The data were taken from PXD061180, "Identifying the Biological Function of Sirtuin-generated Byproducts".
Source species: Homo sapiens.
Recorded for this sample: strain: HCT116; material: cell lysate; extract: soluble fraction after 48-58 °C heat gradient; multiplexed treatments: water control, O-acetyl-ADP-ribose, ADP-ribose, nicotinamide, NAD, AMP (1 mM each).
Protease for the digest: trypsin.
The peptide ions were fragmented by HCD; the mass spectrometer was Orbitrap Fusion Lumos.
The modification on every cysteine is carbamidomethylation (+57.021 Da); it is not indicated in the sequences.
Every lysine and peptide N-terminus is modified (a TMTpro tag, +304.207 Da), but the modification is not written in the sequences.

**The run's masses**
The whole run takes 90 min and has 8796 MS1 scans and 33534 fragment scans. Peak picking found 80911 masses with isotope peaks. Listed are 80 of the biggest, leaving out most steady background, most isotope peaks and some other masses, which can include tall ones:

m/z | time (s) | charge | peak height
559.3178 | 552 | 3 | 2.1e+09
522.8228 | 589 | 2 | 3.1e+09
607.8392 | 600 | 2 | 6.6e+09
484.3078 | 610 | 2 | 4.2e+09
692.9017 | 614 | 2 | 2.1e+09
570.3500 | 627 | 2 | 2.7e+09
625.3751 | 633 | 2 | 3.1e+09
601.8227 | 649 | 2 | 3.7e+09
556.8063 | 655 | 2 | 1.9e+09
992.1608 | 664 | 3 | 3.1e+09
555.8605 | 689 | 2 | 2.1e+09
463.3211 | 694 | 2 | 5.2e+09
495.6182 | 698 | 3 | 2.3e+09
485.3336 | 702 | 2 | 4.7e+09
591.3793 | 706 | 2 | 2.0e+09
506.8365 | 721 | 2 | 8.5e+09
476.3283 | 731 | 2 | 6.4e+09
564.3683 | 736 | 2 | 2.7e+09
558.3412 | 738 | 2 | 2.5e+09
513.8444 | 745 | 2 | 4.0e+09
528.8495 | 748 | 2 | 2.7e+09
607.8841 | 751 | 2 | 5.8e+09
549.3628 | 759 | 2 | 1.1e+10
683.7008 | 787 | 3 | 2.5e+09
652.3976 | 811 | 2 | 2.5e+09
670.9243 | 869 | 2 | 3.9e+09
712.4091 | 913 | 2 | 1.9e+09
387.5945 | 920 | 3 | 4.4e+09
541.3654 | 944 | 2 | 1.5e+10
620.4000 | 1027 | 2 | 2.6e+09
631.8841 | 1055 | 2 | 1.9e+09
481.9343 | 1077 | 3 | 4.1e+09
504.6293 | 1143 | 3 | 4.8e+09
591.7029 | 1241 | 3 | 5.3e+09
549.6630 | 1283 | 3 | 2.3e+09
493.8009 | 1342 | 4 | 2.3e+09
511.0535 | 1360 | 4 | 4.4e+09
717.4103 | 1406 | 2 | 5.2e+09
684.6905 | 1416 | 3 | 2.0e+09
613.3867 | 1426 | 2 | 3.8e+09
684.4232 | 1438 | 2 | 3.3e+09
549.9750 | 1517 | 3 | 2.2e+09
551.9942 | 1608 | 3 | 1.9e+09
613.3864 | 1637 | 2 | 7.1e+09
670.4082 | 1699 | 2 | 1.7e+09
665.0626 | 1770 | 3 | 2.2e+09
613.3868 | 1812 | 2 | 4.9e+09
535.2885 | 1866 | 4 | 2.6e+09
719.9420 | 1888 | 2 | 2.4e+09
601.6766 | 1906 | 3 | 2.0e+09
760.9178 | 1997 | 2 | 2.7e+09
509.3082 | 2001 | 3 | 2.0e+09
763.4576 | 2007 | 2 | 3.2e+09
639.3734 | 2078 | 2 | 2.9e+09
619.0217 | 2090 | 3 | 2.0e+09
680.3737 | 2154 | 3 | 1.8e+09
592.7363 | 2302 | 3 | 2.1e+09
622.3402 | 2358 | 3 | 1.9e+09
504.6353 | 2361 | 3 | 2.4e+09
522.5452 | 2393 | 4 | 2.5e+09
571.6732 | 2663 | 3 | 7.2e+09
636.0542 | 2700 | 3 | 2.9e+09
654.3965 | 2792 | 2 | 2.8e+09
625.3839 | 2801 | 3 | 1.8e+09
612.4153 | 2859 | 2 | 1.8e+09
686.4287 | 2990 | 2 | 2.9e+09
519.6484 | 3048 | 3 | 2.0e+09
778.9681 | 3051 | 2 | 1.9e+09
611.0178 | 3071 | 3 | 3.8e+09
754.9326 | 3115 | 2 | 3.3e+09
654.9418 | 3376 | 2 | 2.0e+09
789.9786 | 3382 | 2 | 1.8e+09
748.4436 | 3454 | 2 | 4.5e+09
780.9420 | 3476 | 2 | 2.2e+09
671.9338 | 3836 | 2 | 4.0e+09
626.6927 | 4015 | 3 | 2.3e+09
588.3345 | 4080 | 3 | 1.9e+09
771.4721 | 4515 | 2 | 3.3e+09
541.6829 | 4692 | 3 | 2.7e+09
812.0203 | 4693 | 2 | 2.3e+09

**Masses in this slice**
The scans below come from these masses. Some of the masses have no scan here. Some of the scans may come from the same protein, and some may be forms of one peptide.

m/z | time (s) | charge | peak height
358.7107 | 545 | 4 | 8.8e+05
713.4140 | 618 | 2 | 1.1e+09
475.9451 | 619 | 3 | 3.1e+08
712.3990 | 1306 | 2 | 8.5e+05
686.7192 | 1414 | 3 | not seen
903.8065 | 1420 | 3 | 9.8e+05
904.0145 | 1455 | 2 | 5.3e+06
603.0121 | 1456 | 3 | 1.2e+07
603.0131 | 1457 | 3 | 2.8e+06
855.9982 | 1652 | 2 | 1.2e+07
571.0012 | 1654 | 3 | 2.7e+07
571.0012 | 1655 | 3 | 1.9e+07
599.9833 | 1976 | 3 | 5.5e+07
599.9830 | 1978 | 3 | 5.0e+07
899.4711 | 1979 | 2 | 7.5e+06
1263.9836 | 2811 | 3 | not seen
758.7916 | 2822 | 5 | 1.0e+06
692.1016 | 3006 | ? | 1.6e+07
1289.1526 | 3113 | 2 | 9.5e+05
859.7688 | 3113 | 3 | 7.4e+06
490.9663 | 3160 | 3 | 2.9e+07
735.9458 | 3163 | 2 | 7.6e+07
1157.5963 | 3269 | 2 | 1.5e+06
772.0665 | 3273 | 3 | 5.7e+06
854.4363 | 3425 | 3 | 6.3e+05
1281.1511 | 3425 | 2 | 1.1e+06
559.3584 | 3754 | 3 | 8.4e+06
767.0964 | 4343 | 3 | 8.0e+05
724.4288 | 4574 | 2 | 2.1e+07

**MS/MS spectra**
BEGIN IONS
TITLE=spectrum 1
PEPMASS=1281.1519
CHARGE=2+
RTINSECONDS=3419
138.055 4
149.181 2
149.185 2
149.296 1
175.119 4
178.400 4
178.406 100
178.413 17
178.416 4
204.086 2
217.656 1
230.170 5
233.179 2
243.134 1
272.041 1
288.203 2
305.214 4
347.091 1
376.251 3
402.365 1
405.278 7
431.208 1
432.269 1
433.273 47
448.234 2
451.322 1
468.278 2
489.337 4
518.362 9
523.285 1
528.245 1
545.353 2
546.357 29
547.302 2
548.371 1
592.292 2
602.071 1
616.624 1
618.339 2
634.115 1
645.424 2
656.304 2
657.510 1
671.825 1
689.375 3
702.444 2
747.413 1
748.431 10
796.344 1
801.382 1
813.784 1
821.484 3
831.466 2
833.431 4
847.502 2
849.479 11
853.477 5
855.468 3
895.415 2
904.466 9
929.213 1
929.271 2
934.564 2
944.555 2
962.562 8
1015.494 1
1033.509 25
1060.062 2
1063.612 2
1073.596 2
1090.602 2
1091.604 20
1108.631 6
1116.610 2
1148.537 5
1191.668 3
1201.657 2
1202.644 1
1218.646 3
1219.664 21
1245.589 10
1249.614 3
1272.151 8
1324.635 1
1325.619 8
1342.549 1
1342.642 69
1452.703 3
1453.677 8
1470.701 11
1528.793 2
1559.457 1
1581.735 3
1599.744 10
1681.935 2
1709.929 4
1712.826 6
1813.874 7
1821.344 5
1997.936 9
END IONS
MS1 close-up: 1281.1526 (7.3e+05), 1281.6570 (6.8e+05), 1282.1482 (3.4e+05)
Putative IDs:
1. QIW[Oxidation]TLEQPPDEAGSAAVCLR (fairly high)
Peaks accounted for:
- 175.119: y1
- 243.134: LE internal
- 288.203: y2
- 305.214: tag ion
- 405.278: a1
- 431.208: y3-NH3
- 433.273: b1
- 448.234: y3
- 518.362: a2
- 546.357: b2
- 547.302: y4
- 618.339: y5
- 671.825: y13++
- 689.375: y6
- 748.431: b3
- 821.484: a4
- 831.466: b4-H2O
- 833.431: y8
- 849.479: b4
- 904.466: y9
- 934.564: a5
- 944.555: b5-H2O
- 962.562: b5
- 1015.494: y10-H2O
- 1033.509: y10
- 1063.612: a6
- 1073.596: b6-H2O
- 1091.604: b6
- 1148.537: y11
- 1191.668: a7
- 1201.657: b7-H2O
- 1202.644: b7-NH3
- 1219.664: b7
- 1245.589: y12
- 1272.151: p-H2O++
- 1324.635: y13-H2O
- 1325.619: y13-NH3
- 1342.642: y13
- 1453.677: y14-NH3
- 1470.701: y14
- 1528.793: b10
- 1581.735: y15-H2O
- 1599.744: y15
- 1712.826: y16
- 1813.874: y17
- 1997.936: y18-H2O

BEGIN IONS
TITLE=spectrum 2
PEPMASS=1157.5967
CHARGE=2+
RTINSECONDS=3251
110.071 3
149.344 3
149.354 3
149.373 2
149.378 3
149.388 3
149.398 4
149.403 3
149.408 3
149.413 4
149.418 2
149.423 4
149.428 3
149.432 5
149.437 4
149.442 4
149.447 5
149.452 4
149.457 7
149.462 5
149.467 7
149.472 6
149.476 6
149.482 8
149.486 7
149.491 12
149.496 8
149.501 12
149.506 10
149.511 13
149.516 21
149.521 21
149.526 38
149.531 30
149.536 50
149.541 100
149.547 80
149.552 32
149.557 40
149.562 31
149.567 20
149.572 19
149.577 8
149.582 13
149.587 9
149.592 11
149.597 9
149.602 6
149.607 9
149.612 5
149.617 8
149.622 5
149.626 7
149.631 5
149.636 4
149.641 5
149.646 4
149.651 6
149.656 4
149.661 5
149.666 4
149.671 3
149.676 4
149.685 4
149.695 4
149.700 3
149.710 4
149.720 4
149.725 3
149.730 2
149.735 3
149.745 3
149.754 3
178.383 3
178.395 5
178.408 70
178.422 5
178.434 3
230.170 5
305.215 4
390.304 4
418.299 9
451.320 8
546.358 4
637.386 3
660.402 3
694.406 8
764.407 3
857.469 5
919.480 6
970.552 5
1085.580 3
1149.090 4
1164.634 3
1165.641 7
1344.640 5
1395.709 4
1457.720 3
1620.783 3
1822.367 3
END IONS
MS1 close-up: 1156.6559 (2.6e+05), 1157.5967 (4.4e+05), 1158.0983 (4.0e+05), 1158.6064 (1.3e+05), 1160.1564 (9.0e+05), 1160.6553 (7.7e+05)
Putative IDs:
1. IQNSGDFYDLYGGEK (fairly high)
Peaks accounted for:
- 305.215: tag ion
- 390.304: a1
- 418.299: b1
- 451.320: y1
- 546.358: b2
- 637.386: y3
- 660.402: b3
- 694.406: y4
- 857.469: y5
- 919.480: b6
- 970.552: y6
- 1085.580: y7
- 1149.090: p-NH3++
- 1344.640: b9
- 1395.709: y9
- 1457.720: b10
- 1620.783: b11

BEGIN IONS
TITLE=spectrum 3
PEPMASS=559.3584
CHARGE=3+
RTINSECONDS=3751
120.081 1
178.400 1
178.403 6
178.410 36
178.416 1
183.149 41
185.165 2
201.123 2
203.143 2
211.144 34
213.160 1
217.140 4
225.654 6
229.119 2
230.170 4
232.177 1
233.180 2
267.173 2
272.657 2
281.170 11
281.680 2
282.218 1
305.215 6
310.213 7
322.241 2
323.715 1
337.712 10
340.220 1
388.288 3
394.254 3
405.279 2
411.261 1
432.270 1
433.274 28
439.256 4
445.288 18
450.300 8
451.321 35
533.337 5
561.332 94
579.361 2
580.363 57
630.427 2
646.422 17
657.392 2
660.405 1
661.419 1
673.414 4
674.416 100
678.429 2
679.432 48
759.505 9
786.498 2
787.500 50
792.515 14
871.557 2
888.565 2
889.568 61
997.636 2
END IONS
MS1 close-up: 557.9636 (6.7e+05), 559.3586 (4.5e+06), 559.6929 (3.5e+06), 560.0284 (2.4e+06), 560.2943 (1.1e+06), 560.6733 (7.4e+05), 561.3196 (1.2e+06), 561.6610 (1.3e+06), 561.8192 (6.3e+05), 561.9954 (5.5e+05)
Putative IDs:
1. QQLIPLVEK (high)
Peaks accounted for:
- 183.149: IP-CO internal
- 185.165: LV-CO internal
- 201.123: VE-CO internal
- 211.144: IP internal
- 213.160: LV internal
- 229.119: VE internal
- 281.680: y2-H2O++
- 305.215: tag ion
- 310.213: PLV internal
- 340.220: y3++
- 405.279: a1
- 433.274: b1
- 439.256: PLVE internal
- 445.288: y5++
- 451.321: y1
- 533.337: a2
- 561.332: b2
- 580.363: y2
- 646.422: a3
- 657.392: b3-NH3
- 661.419: y3-H2O
- 674.416: b3
- 679.432: y3
- 759.505: a4
- 787.500: b4
- 792.515: y4
- 871.557: y5-H2O
- 889.568: y5
- 997.636: b6

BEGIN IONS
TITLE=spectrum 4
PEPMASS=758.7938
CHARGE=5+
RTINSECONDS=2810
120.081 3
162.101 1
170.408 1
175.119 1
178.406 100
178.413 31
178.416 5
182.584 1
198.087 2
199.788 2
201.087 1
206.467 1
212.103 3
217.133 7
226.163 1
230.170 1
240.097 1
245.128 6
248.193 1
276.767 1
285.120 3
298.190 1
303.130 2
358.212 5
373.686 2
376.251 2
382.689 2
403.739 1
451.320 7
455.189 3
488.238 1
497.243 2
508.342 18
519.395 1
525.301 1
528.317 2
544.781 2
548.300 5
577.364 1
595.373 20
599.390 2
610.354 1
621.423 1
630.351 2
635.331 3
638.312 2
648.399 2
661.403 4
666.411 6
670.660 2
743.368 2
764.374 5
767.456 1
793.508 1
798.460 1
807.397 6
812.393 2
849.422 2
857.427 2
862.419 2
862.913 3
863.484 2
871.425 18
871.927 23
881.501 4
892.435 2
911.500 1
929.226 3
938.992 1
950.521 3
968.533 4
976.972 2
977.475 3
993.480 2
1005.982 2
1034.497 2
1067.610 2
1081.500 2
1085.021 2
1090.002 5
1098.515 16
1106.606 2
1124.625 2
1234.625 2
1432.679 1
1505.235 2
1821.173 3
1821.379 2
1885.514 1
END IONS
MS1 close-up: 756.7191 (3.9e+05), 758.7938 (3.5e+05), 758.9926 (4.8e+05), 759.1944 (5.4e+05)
Putative IDs:
1. AGDSEQTLQNHQQPNGGEPFLIGVSGGTASGK (high)
Peaks accounted for:
- 120.081: immonium F
- 226.163: y1++
- 298.190: y3++
- 303.130: SGGT internal
- 358.212: PFL internal
- 376.251: b1
- 403.739: y6-H2O++
- 451.320: y1
- 455.189: PNGGE internal
- 508.342: y2
- 525.301: y9-H2O++
- 528.317: PFLIG internal
- 548.300: b3
- 577.364: y3-H2O
- 595.373: y3
- 610.354: y11-H2O++
- 635.331: b4
- 648.399: y4-H2O
- 666.411: y4
- 743.368: b11++
- 764.374: b5
- 767.456: y5
- 807.397: b12++
- 862.419: b13-H2O++
- 862.913: b13-NH3++
- 863.484: y7-H2O
- 871.425: b13++
- 871.927: b13++ iso1
- 881.501: y7
- 892.435: b6
- 950.521: y8-H2O
- 968.533: y8
- 976.972: b15++
- 977.475: b15++ iso1
- 993.480: b7
- 1067.610: y9
- 1090.002: b18-NH3++
- 1098.515: b18++
- 1106.606: y10-H2O
- 1124.625: y10
- 1234.625: b9

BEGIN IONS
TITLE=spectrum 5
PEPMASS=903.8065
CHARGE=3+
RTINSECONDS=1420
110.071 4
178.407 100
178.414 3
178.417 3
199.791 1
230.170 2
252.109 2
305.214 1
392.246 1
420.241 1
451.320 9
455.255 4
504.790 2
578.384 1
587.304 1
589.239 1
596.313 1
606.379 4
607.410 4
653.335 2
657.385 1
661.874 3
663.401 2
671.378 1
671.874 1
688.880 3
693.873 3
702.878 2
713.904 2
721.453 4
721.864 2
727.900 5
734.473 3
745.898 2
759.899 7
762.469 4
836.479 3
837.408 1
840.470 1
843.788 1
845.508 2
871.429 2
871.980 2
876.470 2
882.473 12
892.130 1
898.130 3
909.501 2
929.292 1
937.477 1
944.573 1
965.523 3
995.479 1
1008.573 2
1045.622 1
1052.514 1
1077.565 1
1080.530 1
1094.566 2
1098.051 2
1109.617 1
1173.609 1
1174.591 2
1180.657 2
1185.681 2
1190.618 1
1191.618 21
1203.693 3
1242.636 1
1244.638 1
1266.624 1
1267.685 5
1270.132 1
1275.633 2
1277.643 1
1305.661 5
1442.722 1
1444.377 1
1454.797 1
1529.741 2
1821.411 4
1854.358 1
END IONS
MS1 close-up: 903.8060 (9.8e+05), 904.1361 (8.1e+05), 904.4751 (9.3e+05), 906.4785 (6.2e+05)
Putative IDs:
1. STIGVM[Oxidation]VTASHNPEEDNGVK (high)
Peaks accounted for:
- 110.071: immonium H
- 305.214: tag ion
- 392.246: b1
- 451.320: y1
- 578.384: a3
- 587.304: y8-H2O++
- 596.313: y8++
- 606.379: b3
- 607.410: y3
- 653.335: y9++
- 663.401: b4
- 693.873: b11-H2O++
- 702.878: b11++
- 721.453: y4
- 721.864: y10++
- 734.473: a5
- 759.899: b12++
- 762.469: b5
- 836.479: y5
- 845.508: b6-CH4SO
- 882.473: p-CH4SO+++
- 898.130: p-NH3+++
- 909.501: b6
- 937.477: b15++
- 944.573: b7-CH4SO
- 965.523: y6
- 1008.573: b7
- 1045.622: b8-CH4SO
- 1052.514: y17++
- 1094.566: y7
- 1109.617: b8
- 1173.609: y8-H2O
- 1174.591: y8-NH3
- 1180.657: b9
- 1191.618: y8
- 1203.693: b10-CH4SO
- 1267.685: b10
- 1305.661: y9
- 1442.722: y10
- 1454.797: b12-CH4SO
- 1529.741: y11

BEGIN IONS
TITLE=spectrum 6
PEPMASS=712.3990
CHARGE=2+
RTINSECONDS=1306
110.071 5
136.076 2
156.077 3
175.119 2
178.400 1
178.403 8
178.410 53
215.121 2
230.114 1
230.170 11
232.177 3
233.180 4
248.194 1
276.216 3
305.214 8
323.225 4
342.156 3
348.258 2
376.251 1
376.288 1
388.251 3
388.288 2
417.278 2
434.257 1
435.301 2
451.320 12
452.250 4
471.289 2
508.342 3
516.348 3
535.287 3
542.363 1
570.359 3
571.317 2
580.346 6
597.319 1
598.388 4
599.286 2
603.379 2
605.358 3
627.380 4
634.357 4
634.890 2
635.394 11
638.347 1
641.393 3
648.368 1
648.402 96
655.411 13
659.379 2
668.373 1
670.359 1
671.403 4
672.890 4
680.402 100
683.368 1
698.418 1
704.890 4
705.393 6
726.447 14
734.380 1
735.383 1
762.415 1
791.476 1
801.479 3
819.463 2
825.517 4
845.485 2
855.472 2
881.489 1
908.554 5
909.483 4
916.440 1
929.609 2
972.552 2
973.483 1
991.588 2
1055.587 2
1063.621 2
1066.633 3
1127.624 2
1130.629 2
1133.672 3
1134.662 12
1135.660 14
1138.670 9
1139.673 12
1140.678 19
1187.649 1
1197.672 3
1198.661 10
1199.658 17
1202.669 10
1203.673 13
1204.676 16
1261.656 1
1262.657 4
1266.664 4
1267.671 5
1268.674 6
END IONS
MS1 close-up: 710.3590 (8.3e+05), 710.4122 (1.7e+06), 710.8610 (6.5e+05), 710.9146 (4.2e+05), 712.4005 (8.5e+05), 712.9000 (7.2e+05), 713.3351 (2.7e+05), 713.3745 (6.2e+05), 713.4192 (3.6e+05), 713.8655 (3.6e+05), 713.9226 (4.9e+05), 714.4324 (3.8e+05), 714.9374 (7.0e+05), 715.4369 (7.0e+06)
Putative IDs:
1. M[Oxidation]M[Oxidation]VAGFK (fairly high)
Peaks accounted for:
- 305.214: tag ion
- 451.320: y1
- 452.250: b1
- 535.287: b2-CH4SO
- 598.388: y2
- 599.286: b2
- 634.357: b3-CH4SO
- 655.411: y3
- 670.359: a3
- 680.402: p-CH4SO++
- 705.393: b4-CH4SO
- 726.447: y4
- 762.415: b5-CH4SO
- 825.517: y5
- 908.554: y6-CH4SO
- 909.483: b6-CH4SO
- 972.552: y6
- 973.483: b6

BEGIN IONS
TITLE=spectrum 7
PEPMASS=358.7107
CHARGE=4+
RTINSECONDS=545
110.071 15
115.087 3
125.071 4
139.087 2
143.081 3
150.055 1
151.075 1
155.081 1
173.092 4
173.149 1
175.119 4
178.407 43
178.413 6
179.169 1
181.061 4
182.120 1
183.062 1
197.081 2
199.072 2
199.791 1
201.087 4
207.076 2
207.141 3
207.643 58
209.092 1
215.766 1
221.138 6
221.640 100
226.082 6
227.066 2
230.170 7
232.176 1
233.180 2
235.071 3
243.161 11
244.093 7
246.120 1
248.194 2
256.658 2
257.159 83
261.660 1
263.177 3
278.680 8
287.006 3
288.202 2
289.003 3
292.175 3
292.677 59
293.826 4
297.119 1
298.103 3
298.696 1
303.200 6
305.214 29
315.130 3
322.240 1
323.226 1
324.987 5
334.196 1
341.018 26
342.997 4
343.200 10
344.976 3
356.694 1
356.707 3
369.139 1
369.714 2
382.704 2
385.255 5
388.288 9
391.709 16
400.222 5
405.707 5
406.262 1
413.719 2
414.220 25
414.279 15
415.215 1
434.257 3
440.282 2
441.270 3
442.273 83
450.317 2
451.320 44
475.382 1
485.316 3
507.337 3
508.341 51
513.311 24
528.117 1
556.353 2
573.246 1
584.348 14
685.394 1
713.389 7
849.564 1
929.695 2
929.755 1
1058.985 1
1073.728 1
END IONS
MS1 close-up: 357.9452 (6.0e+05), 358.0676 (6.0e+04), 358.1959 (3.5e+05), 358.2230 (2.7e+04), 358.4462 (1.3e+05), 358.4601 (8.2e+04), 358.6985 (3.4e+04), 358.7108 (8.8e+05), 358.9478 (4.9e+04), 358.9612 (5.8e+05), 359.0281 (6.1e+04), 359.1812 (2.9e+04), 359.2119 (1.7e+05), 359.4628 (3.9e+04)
Putative IDs:
1. HAAENPGK (high)
Peaks accounted for:
- 110.071: immonium H
- 115.087: AA-CO internal
- 143.081: AA internal
- 155.081: PG internal
- 173.092: AE-CO internal
- 201.087: AE internal
- 221.640: b1++
- 226.082: EN-H2O internal
- 244.093: EN internal
- 257.159: b2++
- 292.677: b3++
- 297.119: AEN-H2O internal
- 303.200: y3++
- 305.214: tag ion
- 315.130: AEN internal
- 405.707: b5-NH3++
- 414.220: b5++
- 414.279: a1
- 442.273: b1
- 451.320: y1
- 485.316: a2
- 508.341: y2
- 513.311: b2
- 556.353: a3
- 584.348: b3
- 685.394: a4
- 713.389: b4

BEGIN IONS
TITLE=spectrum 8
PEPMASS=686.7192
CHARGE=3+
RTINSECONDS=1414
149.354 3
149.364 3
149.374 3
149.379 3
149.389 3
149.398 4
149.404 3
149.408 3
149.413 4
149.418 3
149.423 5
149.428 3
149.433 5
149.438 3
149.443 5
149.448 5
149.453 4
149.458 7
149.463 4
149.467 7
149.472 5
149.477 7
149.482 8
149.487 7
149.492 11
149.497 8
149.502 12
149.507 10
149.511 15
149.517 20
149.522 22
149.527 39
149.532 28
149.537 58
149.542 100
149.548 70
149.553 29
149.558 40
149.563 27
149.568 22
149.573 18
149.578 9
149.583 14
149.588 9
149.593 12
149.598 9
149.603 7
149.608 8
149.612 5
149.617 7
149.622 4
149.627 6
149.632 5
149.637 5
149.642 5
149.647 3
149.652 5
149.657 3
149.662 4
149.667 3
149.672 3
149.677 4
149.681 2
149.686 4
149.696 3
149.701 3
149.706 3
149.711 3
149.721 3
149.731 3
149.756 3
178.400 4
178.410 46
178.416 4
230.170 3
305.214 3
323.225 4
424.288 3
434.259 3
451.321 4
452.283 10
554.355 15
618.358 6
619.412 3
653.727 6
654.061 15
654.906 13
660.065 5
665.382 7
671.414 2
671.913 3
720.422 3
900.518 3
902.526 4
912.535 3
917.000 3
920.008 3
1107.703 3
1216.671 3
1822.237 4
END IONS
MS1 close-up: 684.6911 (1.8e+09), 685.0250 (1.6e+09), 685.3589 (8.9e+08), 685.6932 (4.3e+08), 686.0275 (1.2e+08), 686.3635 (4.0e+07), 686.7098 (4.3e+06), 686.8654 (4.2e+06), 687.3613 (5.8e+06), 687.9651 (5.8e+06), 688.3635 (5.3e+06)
Putative IDs: unknown

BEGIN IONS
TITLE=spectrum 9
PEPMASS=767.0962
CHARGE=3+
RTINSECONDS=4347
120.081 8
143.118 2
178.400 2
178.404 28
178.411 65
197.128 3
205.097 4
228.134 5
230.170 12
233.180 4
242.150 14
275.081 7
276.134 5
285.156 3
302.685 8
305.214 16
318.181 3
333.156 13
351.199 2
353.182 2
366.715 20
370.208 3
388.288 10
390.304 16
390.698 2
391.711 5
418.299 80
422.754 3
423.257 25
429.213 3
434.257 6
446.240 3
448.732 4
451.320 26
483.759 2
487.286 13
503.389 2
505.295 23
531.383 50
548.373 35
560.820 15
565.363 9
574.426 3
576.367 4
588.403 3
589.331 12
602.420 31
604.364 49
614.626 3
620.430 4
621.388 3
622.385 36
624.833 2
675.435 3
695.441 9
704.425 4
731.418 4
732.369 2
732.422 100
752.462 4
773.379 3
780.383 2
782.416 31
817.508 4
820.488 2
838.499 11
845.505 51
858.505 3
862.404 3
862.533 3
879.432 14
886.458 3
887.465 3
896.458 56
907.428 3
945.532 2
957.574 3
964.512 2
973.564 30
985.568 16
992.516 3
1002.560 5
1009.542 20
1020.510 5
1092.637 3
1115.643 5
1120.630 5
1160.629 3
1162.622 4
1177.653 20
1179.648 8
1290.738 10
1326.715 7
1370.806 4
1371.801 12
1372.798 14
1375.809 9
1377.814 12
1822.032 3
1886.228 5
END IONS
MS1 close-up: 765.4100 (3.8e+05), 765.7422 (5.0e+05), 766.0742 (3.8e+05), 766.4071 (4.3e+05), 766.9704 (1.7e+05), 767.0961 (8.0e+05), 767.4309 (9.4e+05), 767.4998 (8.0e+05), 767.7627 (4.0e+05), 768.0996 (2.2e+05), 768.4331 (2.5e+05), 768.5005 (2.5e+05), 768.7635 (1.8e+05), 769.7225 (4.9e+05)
Putative IDs:
1. EAVQIQFGLINCGNK (high)
Peaks accounted for:
- 120.081: immonium F
- 205.097: FG internal
- 228.134: VQ internal
- 242.150: QI internal
- 275.081: NC internal
- 276.134: QF internal
- 305.214: tag ion
- 318.181: FGL internal
- 333.156: QFG internal
- 370.208: QIQ internal
- 391.711: y4++
- 434.257: b1
- 446.240: IQFG internal
- 448.732: y5++
- 451.320: y1
- 487.286: b2-H2O
- 505.295: b2
- 565.363: y2
- 576.367: a3
- 604.364: b3
- 622.385: y3
- 704.425: a4
- 732.422: b4
- 782.416: y4
- 817.508: a5
- 845.505: b5
- 879.432: y5-NH3
- 896.458: y5
- 973.564: b6
- 992.516: y6-NH3
- 1009.542: y6
- 1092.637: a7
- 1120.630: b7
- 1160.629: b8-NH3
- 1162.622: y8-NH3
- 1177.653: b8
- 1179.648: y8
- 1290.738: b9
- 1326.715: y9

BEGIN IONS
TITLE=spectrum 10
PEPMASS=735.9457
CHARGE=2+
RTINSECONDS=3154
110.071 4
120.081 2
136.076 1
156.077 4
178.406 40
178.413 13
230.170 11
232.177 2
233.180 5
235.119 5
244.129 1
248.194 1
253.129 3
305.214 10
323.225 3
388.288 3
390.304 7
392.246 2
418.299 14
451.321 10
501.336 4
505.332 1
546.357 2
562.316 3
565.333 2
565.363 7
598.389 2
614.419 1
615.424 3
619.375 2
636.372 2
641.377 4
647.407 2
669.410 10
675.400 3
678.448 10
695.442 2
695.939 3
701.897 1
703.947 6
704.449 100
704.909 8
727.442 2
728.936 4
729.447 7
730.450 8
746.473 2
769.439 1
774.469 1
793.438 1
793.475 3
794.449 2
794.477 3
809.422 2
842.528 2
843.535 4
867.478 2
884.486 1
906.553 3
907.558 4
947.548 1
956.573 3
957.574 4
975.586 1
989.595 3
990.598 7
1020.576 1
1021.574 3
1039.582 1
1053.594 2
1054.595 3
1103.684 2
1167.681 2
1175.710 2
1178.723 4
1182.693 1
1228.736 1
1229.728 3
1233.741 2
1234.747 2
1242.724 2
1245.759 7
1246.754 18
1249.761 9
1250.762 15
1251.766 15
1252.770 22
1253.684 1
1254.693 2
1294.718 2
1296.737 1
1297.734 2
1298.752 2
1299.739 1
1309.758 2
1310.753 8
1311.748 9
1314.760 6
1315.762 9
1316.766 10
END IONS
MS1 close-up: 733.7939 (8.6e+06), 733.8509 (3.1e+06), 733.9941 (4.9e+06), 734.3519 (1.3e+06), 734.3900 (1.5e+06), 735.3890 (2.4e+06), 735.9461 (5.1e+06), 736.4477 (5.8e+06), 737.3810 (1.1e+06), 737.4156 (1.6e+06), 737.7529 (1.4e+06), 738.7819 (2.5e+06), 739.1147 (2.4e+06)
Putative IDs:
1. LM[Oxidation]LDLNK (fairly high)
Peaks accounted for:
- 305.214: tag ion
- 390.304: a1
- 418.299: b1
- 451.321: y1
- 501.336: b2-CH4SO
- 565.333: b2
- 565.363: y2
- 614.419: b3-CH4SO
- 678.448: y3
- 703.947: p-CH4SO++
- 729.447: b4-CH4SO
- 793.475: y4
- 842.528: b5-CH4SO
- 906.553: y5
- 956.573: b6-CH4SO
- 989.595: y6-CH4SO
- 1020.576: b6
- 1053.594: y6

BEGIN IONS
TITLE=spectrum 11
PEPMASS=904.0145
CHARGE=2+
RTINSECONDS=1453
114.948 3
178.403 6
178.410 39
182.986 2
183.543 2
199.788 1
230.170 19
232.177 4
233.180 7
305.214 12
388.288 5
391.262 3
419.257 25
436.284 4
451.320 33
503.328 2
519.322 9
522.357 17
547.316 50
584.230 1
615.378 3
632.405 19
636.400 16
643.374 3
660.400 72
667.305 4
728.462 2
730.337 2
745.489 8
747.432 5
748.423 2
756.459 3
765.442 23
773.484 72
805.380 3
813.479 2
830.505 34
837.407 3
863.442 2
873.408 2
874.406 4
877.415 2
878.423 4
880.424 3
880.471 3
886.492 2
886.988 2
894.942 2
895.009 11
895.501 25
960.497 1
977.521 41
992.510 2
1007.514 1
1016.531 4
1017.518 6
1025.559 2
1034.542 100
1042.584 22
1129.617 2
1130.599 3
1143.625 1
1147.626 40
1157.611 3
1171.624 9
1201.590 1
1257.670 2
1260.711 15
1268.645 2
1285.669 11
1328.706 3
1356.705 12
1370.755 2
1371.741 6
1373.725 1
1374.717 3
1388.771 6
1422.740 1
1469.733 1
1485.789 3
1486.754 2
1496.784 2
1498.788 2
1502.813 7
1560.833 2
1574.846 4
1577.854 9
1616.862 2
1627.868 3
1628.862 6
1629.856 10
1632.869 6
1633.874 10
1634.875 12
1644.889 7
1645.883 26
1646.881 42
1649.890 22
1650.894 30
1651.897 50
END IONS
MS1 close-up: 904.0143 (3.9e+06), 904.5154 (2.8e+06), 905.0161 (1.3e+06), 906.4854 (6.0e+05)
Putative IDs:
1. NQLLGPDENAK (high)
Peaks accounted for:
- 305.214: tag ion
- 391.262: a1
- 419.257: b1
- 451.320: y1
- 519.322: a2
- 522.357: y2
- 547.316: b2
- 632.405: a3
- 636.400: y3
- 643.374: b3-NH3
- 660.400: b3
- 745.489: a4
- 747.432: y4-H2O
- 756.459: b4-NH3
- 765.442: y4
- 773.484: b4
- 813.479: b5-NH3
- 830.505: b5
- 863.442: y5-NH3
- 880.471: y5
- 895.009: p-H2O++
- 895.501: p-NH3++
- 960.497: y6-NH3
- 977.521: y6
- 1016.531: y7-H2O
- 1017.518: y7-NH3
- 1025.559: b7-NH3
- 1034.542: y7
- 1042.584: b7
- 1129.617: y8-H2O
- 1130.599: y8-NH3
- 1143.625: a8
- 1147.626: y8
- 1171.624: b8
- 1257.670: a9
- 1260.711: y9
- 1268.645: b9-NH3
- 1285.669: b9
- 1328.706: a10
- 1356.705: b10
- 1370.755: y10-H2O
- 1371.741: y10-NH3
- 1388.771: y10

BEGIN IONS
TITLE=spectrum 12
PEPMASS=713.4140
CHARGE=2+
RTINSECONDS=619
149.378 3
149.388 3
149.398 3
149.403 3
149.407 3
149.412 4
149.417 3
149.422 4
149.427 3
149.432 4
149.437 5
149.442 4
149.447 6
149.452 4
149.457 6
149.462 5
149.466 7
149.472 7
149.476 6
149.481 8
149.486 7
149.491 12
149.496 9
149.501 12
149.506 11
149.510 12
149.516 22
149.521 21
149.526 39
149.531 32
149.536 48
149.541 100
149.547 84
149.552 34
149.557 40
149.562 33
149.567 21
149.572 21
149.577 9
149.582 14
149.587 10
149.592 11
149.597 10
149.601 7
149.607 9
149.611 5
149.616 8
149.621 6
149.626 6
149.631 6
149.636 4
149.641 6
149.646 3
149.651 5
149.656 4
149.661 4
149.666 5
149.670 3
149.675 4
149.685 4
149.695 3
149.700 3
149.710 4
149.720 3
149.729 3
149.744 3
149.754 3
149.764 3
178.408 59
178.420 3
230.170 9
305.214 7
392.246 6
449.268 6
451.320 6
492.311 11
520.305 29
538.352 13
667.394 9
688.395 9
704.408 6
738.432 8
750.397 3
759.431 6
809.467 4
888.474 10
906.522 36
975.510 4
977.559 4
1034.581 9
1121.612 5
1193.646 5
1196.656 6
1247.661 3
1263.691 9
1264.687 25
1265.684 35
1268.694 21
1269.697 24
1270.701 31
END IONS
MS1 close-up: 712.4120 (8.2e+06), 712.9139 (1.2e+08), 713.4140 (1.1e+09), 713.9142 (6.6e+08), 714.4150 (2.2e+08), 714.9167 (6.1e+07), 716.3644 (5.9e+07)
Putative IDs:
1. SGAPAAESK (fairly high)
Peaks accounted for:
- 305.214: tag ion
- 392.246: b1
- 449.268: b2
- 451.320: y1
- 492.311: a3
- 520.305: b3
- 538.352: y2
- 667.394: y3
- 688.395: b5
- 704.408: p-H2O++
- 738.432: y4
- 759.431: b6
- 809.467: y5
- 888.474: b7
- 906.522: y6
- 975.510: b8
- 977.559: y7
- 1034.581: y8

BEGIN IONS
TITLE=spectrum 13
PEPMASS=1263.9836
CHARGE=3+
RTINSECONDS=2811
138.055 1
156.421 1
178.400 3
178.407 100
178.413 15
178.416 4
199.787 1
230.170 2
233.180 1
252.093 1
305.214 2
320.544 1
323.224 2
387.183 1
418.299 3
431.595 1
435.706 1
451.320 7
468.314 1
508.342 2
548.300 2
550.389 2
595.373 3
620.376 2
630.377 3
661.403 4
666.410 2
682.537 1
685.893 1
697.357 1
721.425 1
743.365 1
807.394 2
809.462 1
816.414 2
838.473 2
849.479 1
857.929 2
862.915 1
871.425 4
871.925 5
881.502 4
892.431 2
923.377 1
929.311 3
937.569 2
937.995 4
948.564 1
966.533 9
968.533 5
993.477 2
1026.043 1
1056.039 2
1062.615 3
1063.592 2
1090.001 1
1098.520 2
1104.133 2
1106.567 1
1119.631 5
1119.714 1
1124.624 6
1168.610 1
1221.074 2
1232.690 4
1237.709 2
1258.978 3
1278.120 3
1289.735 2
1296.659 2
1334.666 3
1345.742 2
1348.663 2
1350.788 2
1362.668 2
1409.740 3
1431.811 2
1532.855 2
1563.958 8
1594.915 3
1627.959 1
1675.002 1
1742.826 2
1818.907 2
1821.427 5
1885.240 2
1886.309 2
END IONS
The same neutral mass as scan 4, in a different charge state and at about the same time. Recurring here: scan 4's b18++, y1, y2, y3, y4, y7, y8 and y10.
Putative IDs:
1. AGDSEQTLQNHQQPNGGEPFLIGVSGGTASGK (high)
Peaks accounted for:
- 305.214: tag ion
- 451.320: y1
- 508.342: y2
- 548.300: b3
- 595.373: y3
- 666.410: y4
- 743.365: b11++
- 807.394: b12++
- 862.915: b13-NH3++
- 871.425: b13++
- 871.925: b13++ iso1
- 881.502: y7
- 892.431: b6
- 968.533: y8
- 993.477: b7
- 1090.001: b18-NH3++
- 1098.520: b18++
- 1106.567: b8
- 1124.624: y10
- 1237.709: y11
- 1348.663: b10
- 1350.788: y12
- 1594.915: y14

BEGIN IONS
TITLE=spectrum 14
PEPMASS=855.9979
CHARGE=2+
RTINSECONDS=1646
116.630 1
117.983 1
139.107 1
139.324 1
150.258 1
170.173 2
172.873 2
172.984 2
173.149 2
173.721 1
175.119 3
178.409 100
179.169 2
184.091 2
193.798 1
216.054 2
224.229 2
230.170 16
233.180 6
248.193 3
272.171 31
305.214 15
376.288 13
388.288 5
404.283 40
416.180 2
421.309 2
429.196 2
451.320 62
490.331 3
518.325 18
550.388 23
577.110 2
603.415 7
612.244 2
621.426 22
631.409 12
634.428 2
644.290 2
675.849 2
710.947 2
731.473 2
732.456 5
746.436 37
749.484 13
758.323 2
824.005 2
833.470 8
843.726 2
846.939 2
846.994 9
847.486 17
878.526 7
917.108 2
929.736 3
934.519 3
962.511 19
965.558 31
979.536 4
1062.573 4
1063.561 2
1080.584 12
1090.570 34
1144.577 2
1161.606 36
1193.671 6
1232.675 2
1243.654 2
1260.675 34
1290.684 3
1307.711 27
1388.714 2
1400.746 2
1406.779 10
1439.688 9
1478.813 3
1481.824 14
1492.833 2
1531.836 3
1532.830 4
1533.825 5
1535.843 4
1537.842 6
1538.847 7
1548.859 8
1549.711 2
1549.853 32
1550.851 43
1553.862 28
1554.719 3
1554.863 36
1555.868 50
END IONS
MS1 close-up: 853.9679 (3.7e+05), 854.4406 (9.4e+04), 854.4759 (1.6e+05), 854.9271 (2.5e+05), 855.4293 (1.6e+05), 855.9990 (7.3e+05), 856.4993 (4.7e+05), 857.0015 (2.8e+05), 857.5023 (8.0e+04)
Putative IDs:
1. VNLDSEQAVK (high)
Peaks accounted for:
- 305.214: tag ion
- 376.288: a1
- 404.283: b1
- 416.180: SEQA internal
- 451.320: y1
- 490.331: a2
- 518.325: b2
- 550.388: y2
- 603.415: a3
- 621.426: y3
- 631.409: b3
- 731.473: y4-H2O
- 732.456: y4-NH3
- 746.436: b4
- 749.484: y4
- 833.470: b5
- 846.994: p-H2O++
- 847.486: p-NH3++
- 878.526: y5
- 934.519: a6
- 962.511: b6
- 965.558: y6
- 1062.573: y7-H2O
- 1063.561: y7-NH3
- 1080.584: y7
- 1090.570: b7
- 1144.577: b8-NH3
- 1161.606: b8
- 1193.671: y8
- 1232.675: a9
- 1243.654: b9-NH3
- 1260.675: b9
- 1290.684: y9-NH3
- 1307.711: y9

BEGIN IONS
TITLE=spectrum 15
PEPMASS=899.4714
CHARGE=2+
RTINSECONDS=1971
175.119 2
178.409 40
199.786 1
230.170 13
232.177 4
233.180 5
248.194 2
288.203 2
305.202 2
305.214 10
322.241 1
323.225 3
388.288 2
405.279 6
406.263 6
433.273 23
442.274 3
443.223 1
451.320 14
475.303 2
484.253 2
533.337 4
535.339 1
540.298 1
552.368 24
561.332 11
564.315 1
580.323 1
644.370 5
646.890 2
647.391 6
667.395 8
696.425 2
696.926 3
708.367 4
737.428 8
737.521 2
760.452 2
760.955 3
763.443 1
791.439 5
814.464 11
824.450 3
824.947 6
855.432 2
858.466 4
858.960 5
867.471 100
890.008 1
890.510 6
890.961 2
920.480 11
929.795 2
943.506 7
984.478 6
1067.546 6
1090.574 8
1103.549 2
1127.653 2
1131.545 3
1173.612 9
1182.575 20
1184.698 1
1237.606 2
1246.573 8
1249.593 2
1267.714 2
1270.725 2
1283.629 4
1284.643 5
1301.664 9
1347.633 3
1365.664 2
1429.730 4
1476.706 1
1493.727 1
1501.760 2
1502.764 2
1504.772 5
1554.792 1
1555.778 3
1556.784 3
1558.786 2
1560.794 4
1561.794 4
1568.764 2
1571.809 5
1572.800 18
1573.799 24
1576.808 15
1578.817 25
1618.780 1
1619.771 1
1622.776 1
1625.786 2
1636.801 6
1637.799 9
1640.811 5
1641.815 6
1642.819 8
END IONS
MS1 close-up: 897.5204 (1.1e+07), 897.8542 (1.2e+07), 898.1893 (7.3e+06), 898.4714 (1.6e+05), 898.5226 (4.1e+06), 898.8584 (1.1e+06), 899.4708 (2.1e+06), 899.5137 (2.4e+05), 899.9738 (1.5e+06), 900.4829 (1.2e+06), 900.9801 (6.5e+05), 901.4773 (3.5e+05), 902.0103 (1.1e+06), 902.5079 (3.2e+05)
Putative IDs:
1. QQM[Oxidation]FEFDTK (high)
Peaks accounted for:
- 305.214: tag ion
- 405.279: a1
- 433.273: b1
- 451.320: y1
- 533.337: a2
- 535.339: y2-NH3
- 552.368: y2
- 561.332: b2
- 644.370: b3-CH4SO
- 667.395: y3
- 708.367: b3
- 791.439: b4-CH4SO
- 814.464: y4
- 855.432: b4
- 867.471: p-CH4SO++
- 890.961: p-NH3++
- 920.480: b5-CH4SO
- 943.506: y5
- 984.478: b5
- 1067.546: b6-CH4SO
- 1090.574: y6
- 1103.549: a6
- 1131.545: b6
- 1173.612: y7-CH4SO
- 1182.575: b7-CH4SO
- 1237.606: y7
- 1246.573: b7
- 1283.629: b8-CH4SO
- 1284.643: b8-CH4SO iso1
- 1301.664: y8-CH4SO
- 1347.633: b8
- 1365.664: y8

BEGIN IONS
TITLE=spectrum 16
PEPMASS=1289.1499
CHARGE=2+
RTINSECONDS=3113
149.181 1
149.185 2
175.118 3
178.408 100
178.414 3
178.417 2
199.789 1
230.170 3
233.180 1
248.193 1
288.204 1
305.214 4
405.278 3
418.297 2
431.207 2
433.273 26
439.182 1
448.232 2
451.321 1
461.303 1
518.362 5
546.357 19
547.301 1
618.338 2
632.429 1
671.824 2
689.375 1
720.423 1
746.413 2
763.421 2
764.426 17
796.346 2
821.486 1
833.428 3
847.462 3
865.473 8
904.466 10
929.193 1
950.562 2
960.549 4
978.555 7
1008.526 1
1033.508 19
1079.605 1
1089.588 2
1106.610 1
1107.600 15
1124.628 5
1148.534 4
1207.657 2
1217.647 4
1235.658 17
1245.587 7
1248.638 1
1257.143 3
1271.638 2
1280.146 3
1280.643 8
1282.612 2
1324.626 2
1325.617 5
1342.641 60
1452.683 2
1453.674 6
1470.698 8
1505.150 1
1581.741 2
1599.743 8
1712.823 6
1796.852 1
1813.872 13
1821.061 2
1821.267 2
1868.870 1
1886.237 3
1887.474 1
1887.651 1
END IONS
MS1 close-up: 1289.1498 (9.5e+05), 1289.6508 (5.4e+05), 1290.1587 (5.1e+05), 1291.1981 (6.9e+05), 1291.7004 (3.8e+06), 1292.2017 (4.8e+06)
Compared with scan 1, the neutral mass is about 16.00 Da heavier. Recurring here: scan 1's y11, y12, y13, y13++, y14, y15, y16 and y17. Shifted by that mass: that scan's b3 to 764.426, b4 to 865.473, b5 to 978.555, b6 to 1107.600, b7 to 1235.658.
Putative IDs:
1. QIW[Dioxidation]TLEQPPDEAGSAAVCLR (fairly high)
Peaks accounted for:
- 175.118: y1
- 288.204: y2
- 305.214: tag ion
- 405.278: a1
- 431.207: y3-NH3
- 433.273: b1
- 439.182: PPDE internal
- 448.232: y3
- 518.362: a2
- 546.357: b2
- 547.301: y4
- 618.338: y5
- 671.824: y13++
- 689.375: y6
- 746.413: b3-H2O
- 764.426: b3
- 833.428: y8
- 847.462: b4-H2O
- 865.473: b4
- 904.466: y9
- 950.562: a5
- 960.549: b5-H2O
- 978.555: b5
- 1033.508: y10
- 1079.605: a6
- 1089.588: b6-H2O
- 1107.600: b6
- 1148.534: y11
- 1207.657: a7
- 1217.647: b7-H2O
- 1235.658: b7
- 1245.587: y12
- 1280.146: p-H2O++
- 1280.643: p-NH3++
- 1324.626: y13-H2O
- 1325.617: y13-NH3
- 1342.641: y13
- 1452.683: y14-H2O
- 1453.674: y14-NH3
- 1470.698: y14
- 1581.741: y15-H2O
- 1599.743: y15
- 1712.823: y16
- 1796.852: y17-NH3
- 1813.872: y17

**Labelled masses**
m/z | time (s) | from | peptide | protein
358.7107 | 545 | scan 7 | HAAENPGK | HNRNPU
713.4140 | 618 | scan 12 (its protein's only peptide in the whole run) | SGAPAAESK | PHPT1 (rests on one peptide)
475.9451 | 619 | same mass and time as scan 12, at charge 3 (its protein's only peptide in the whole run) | SGAPAAESK | PHPT1 (rests on one peptide)
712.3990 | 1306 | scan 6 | M[Oxidation]M[Oxidation]VAGFK | HNRNPU
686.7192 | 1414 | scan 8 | unknown | -
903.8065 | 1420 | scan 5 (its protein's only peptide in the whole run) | STIGVM[Oxidation]VTASHNPEEDNGVK | PGM3 (rests on one peptide)
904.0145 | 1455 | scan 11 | NQLLGPDENAK | PTPN6
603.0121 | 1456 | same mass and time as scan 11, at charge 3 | NQLLGPDENAK | PTPN6
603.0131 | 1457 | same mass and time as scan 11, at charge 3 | NQLLGPDENAK | PTPN6
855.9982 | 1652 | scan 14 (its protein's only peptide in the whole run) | VNLDSEQAVK | POLD3 (rests on one peptide)
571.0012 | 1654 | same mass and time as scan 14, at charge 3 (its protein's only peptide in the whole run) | VNLDSEQAVK | POLD3 (rests on one peptide)
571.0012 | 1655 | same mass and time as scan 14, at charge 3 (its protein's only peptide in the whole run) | VNLDSEQAVK | POLD3 (rests on one peptide)
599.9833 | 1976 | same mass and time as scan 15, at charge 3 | QQM[Oxidation]FEFDTK | UCHL5
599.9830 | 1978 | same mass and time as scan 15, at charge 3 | QQM[Oxidation]FEFDTK | UCHL5
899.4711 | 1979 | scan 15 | QQM[Oxidation]FEFDTK | UCHL5
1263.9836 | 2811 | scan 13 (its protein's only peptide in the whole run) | AGDSEQTLQNHQQPNGGEPFLIGVSGGTASGK | UCK2 (rests on one peptide)
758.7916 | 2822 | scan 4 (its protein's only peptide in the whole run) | AGDSEQTLQNHQQPNGGEPFLIGVSGGTASGK | UCK2 (rests on one peptide)
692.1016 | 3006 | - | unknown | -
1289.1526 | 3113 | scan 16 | QIW[Dioxidation]TLEQPPDEAGSAAVCLR | FSCN1
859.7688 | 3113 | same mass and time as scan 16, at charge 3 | QIW[Dioxidation]TLEQPPDEAGSAAVCLR | FSCN1
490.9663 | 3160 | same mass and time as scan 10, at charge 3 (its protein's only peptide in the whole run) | LM[Oxidation]LDLNK | HADHB (rests on one peptide)
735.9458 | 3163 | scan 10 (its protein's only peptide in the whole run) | LM[Oxidation]LDLNK | HADHB (rests on one peptide)
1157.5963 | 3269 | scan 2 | IQNSGDFYDLYGGEK | PTPN6
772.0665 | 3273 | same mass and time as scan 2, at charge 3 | IQNSGDFYDLYGGEK | PTPN6
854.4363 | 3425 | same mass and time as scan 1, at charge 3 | QIW[Oxidation]TLEQPPDEAGSAAVCLR | FSCN1
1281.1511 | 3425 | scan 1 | QIW[Oxidation]TLEQPPDEAGSAAVCLR | FSCN1
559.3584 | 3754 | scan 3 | QQLIPLVEK | UCHL5
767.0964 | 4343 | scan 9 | EAVQIQFGLINCGNK | FSCN1
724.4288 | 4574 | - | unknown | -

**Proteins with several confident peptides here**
- Scans 1, 9 and 16: 2 peptides of Fascin (FSCN1, Q16658). These scans cover residues 8-22 and 44-63 of its 493 residues.
- Scans 2 and 11: 2 peptides of Tyrosine-protein phosphatase non-receptor type 6 (PTPN6, P29350). These scans cover residues 54-68 and 309-319 of its 595 residues.
- Scans 3 and 15: 2 peptides of Ubiquitin carboxyl-terminal hydrolase isozyme L5 (UCHL5, Q9Y5K5). These scans cover residues 146-154 and 307-315 of its 329 residues.
- Scans 6 and 7: 2 peptides of Heterogeneous nuclear ribonucleoprotein U (HNRNPU, Q00839). These scans cover residues 517-524 and 537-543 of its 825 residues.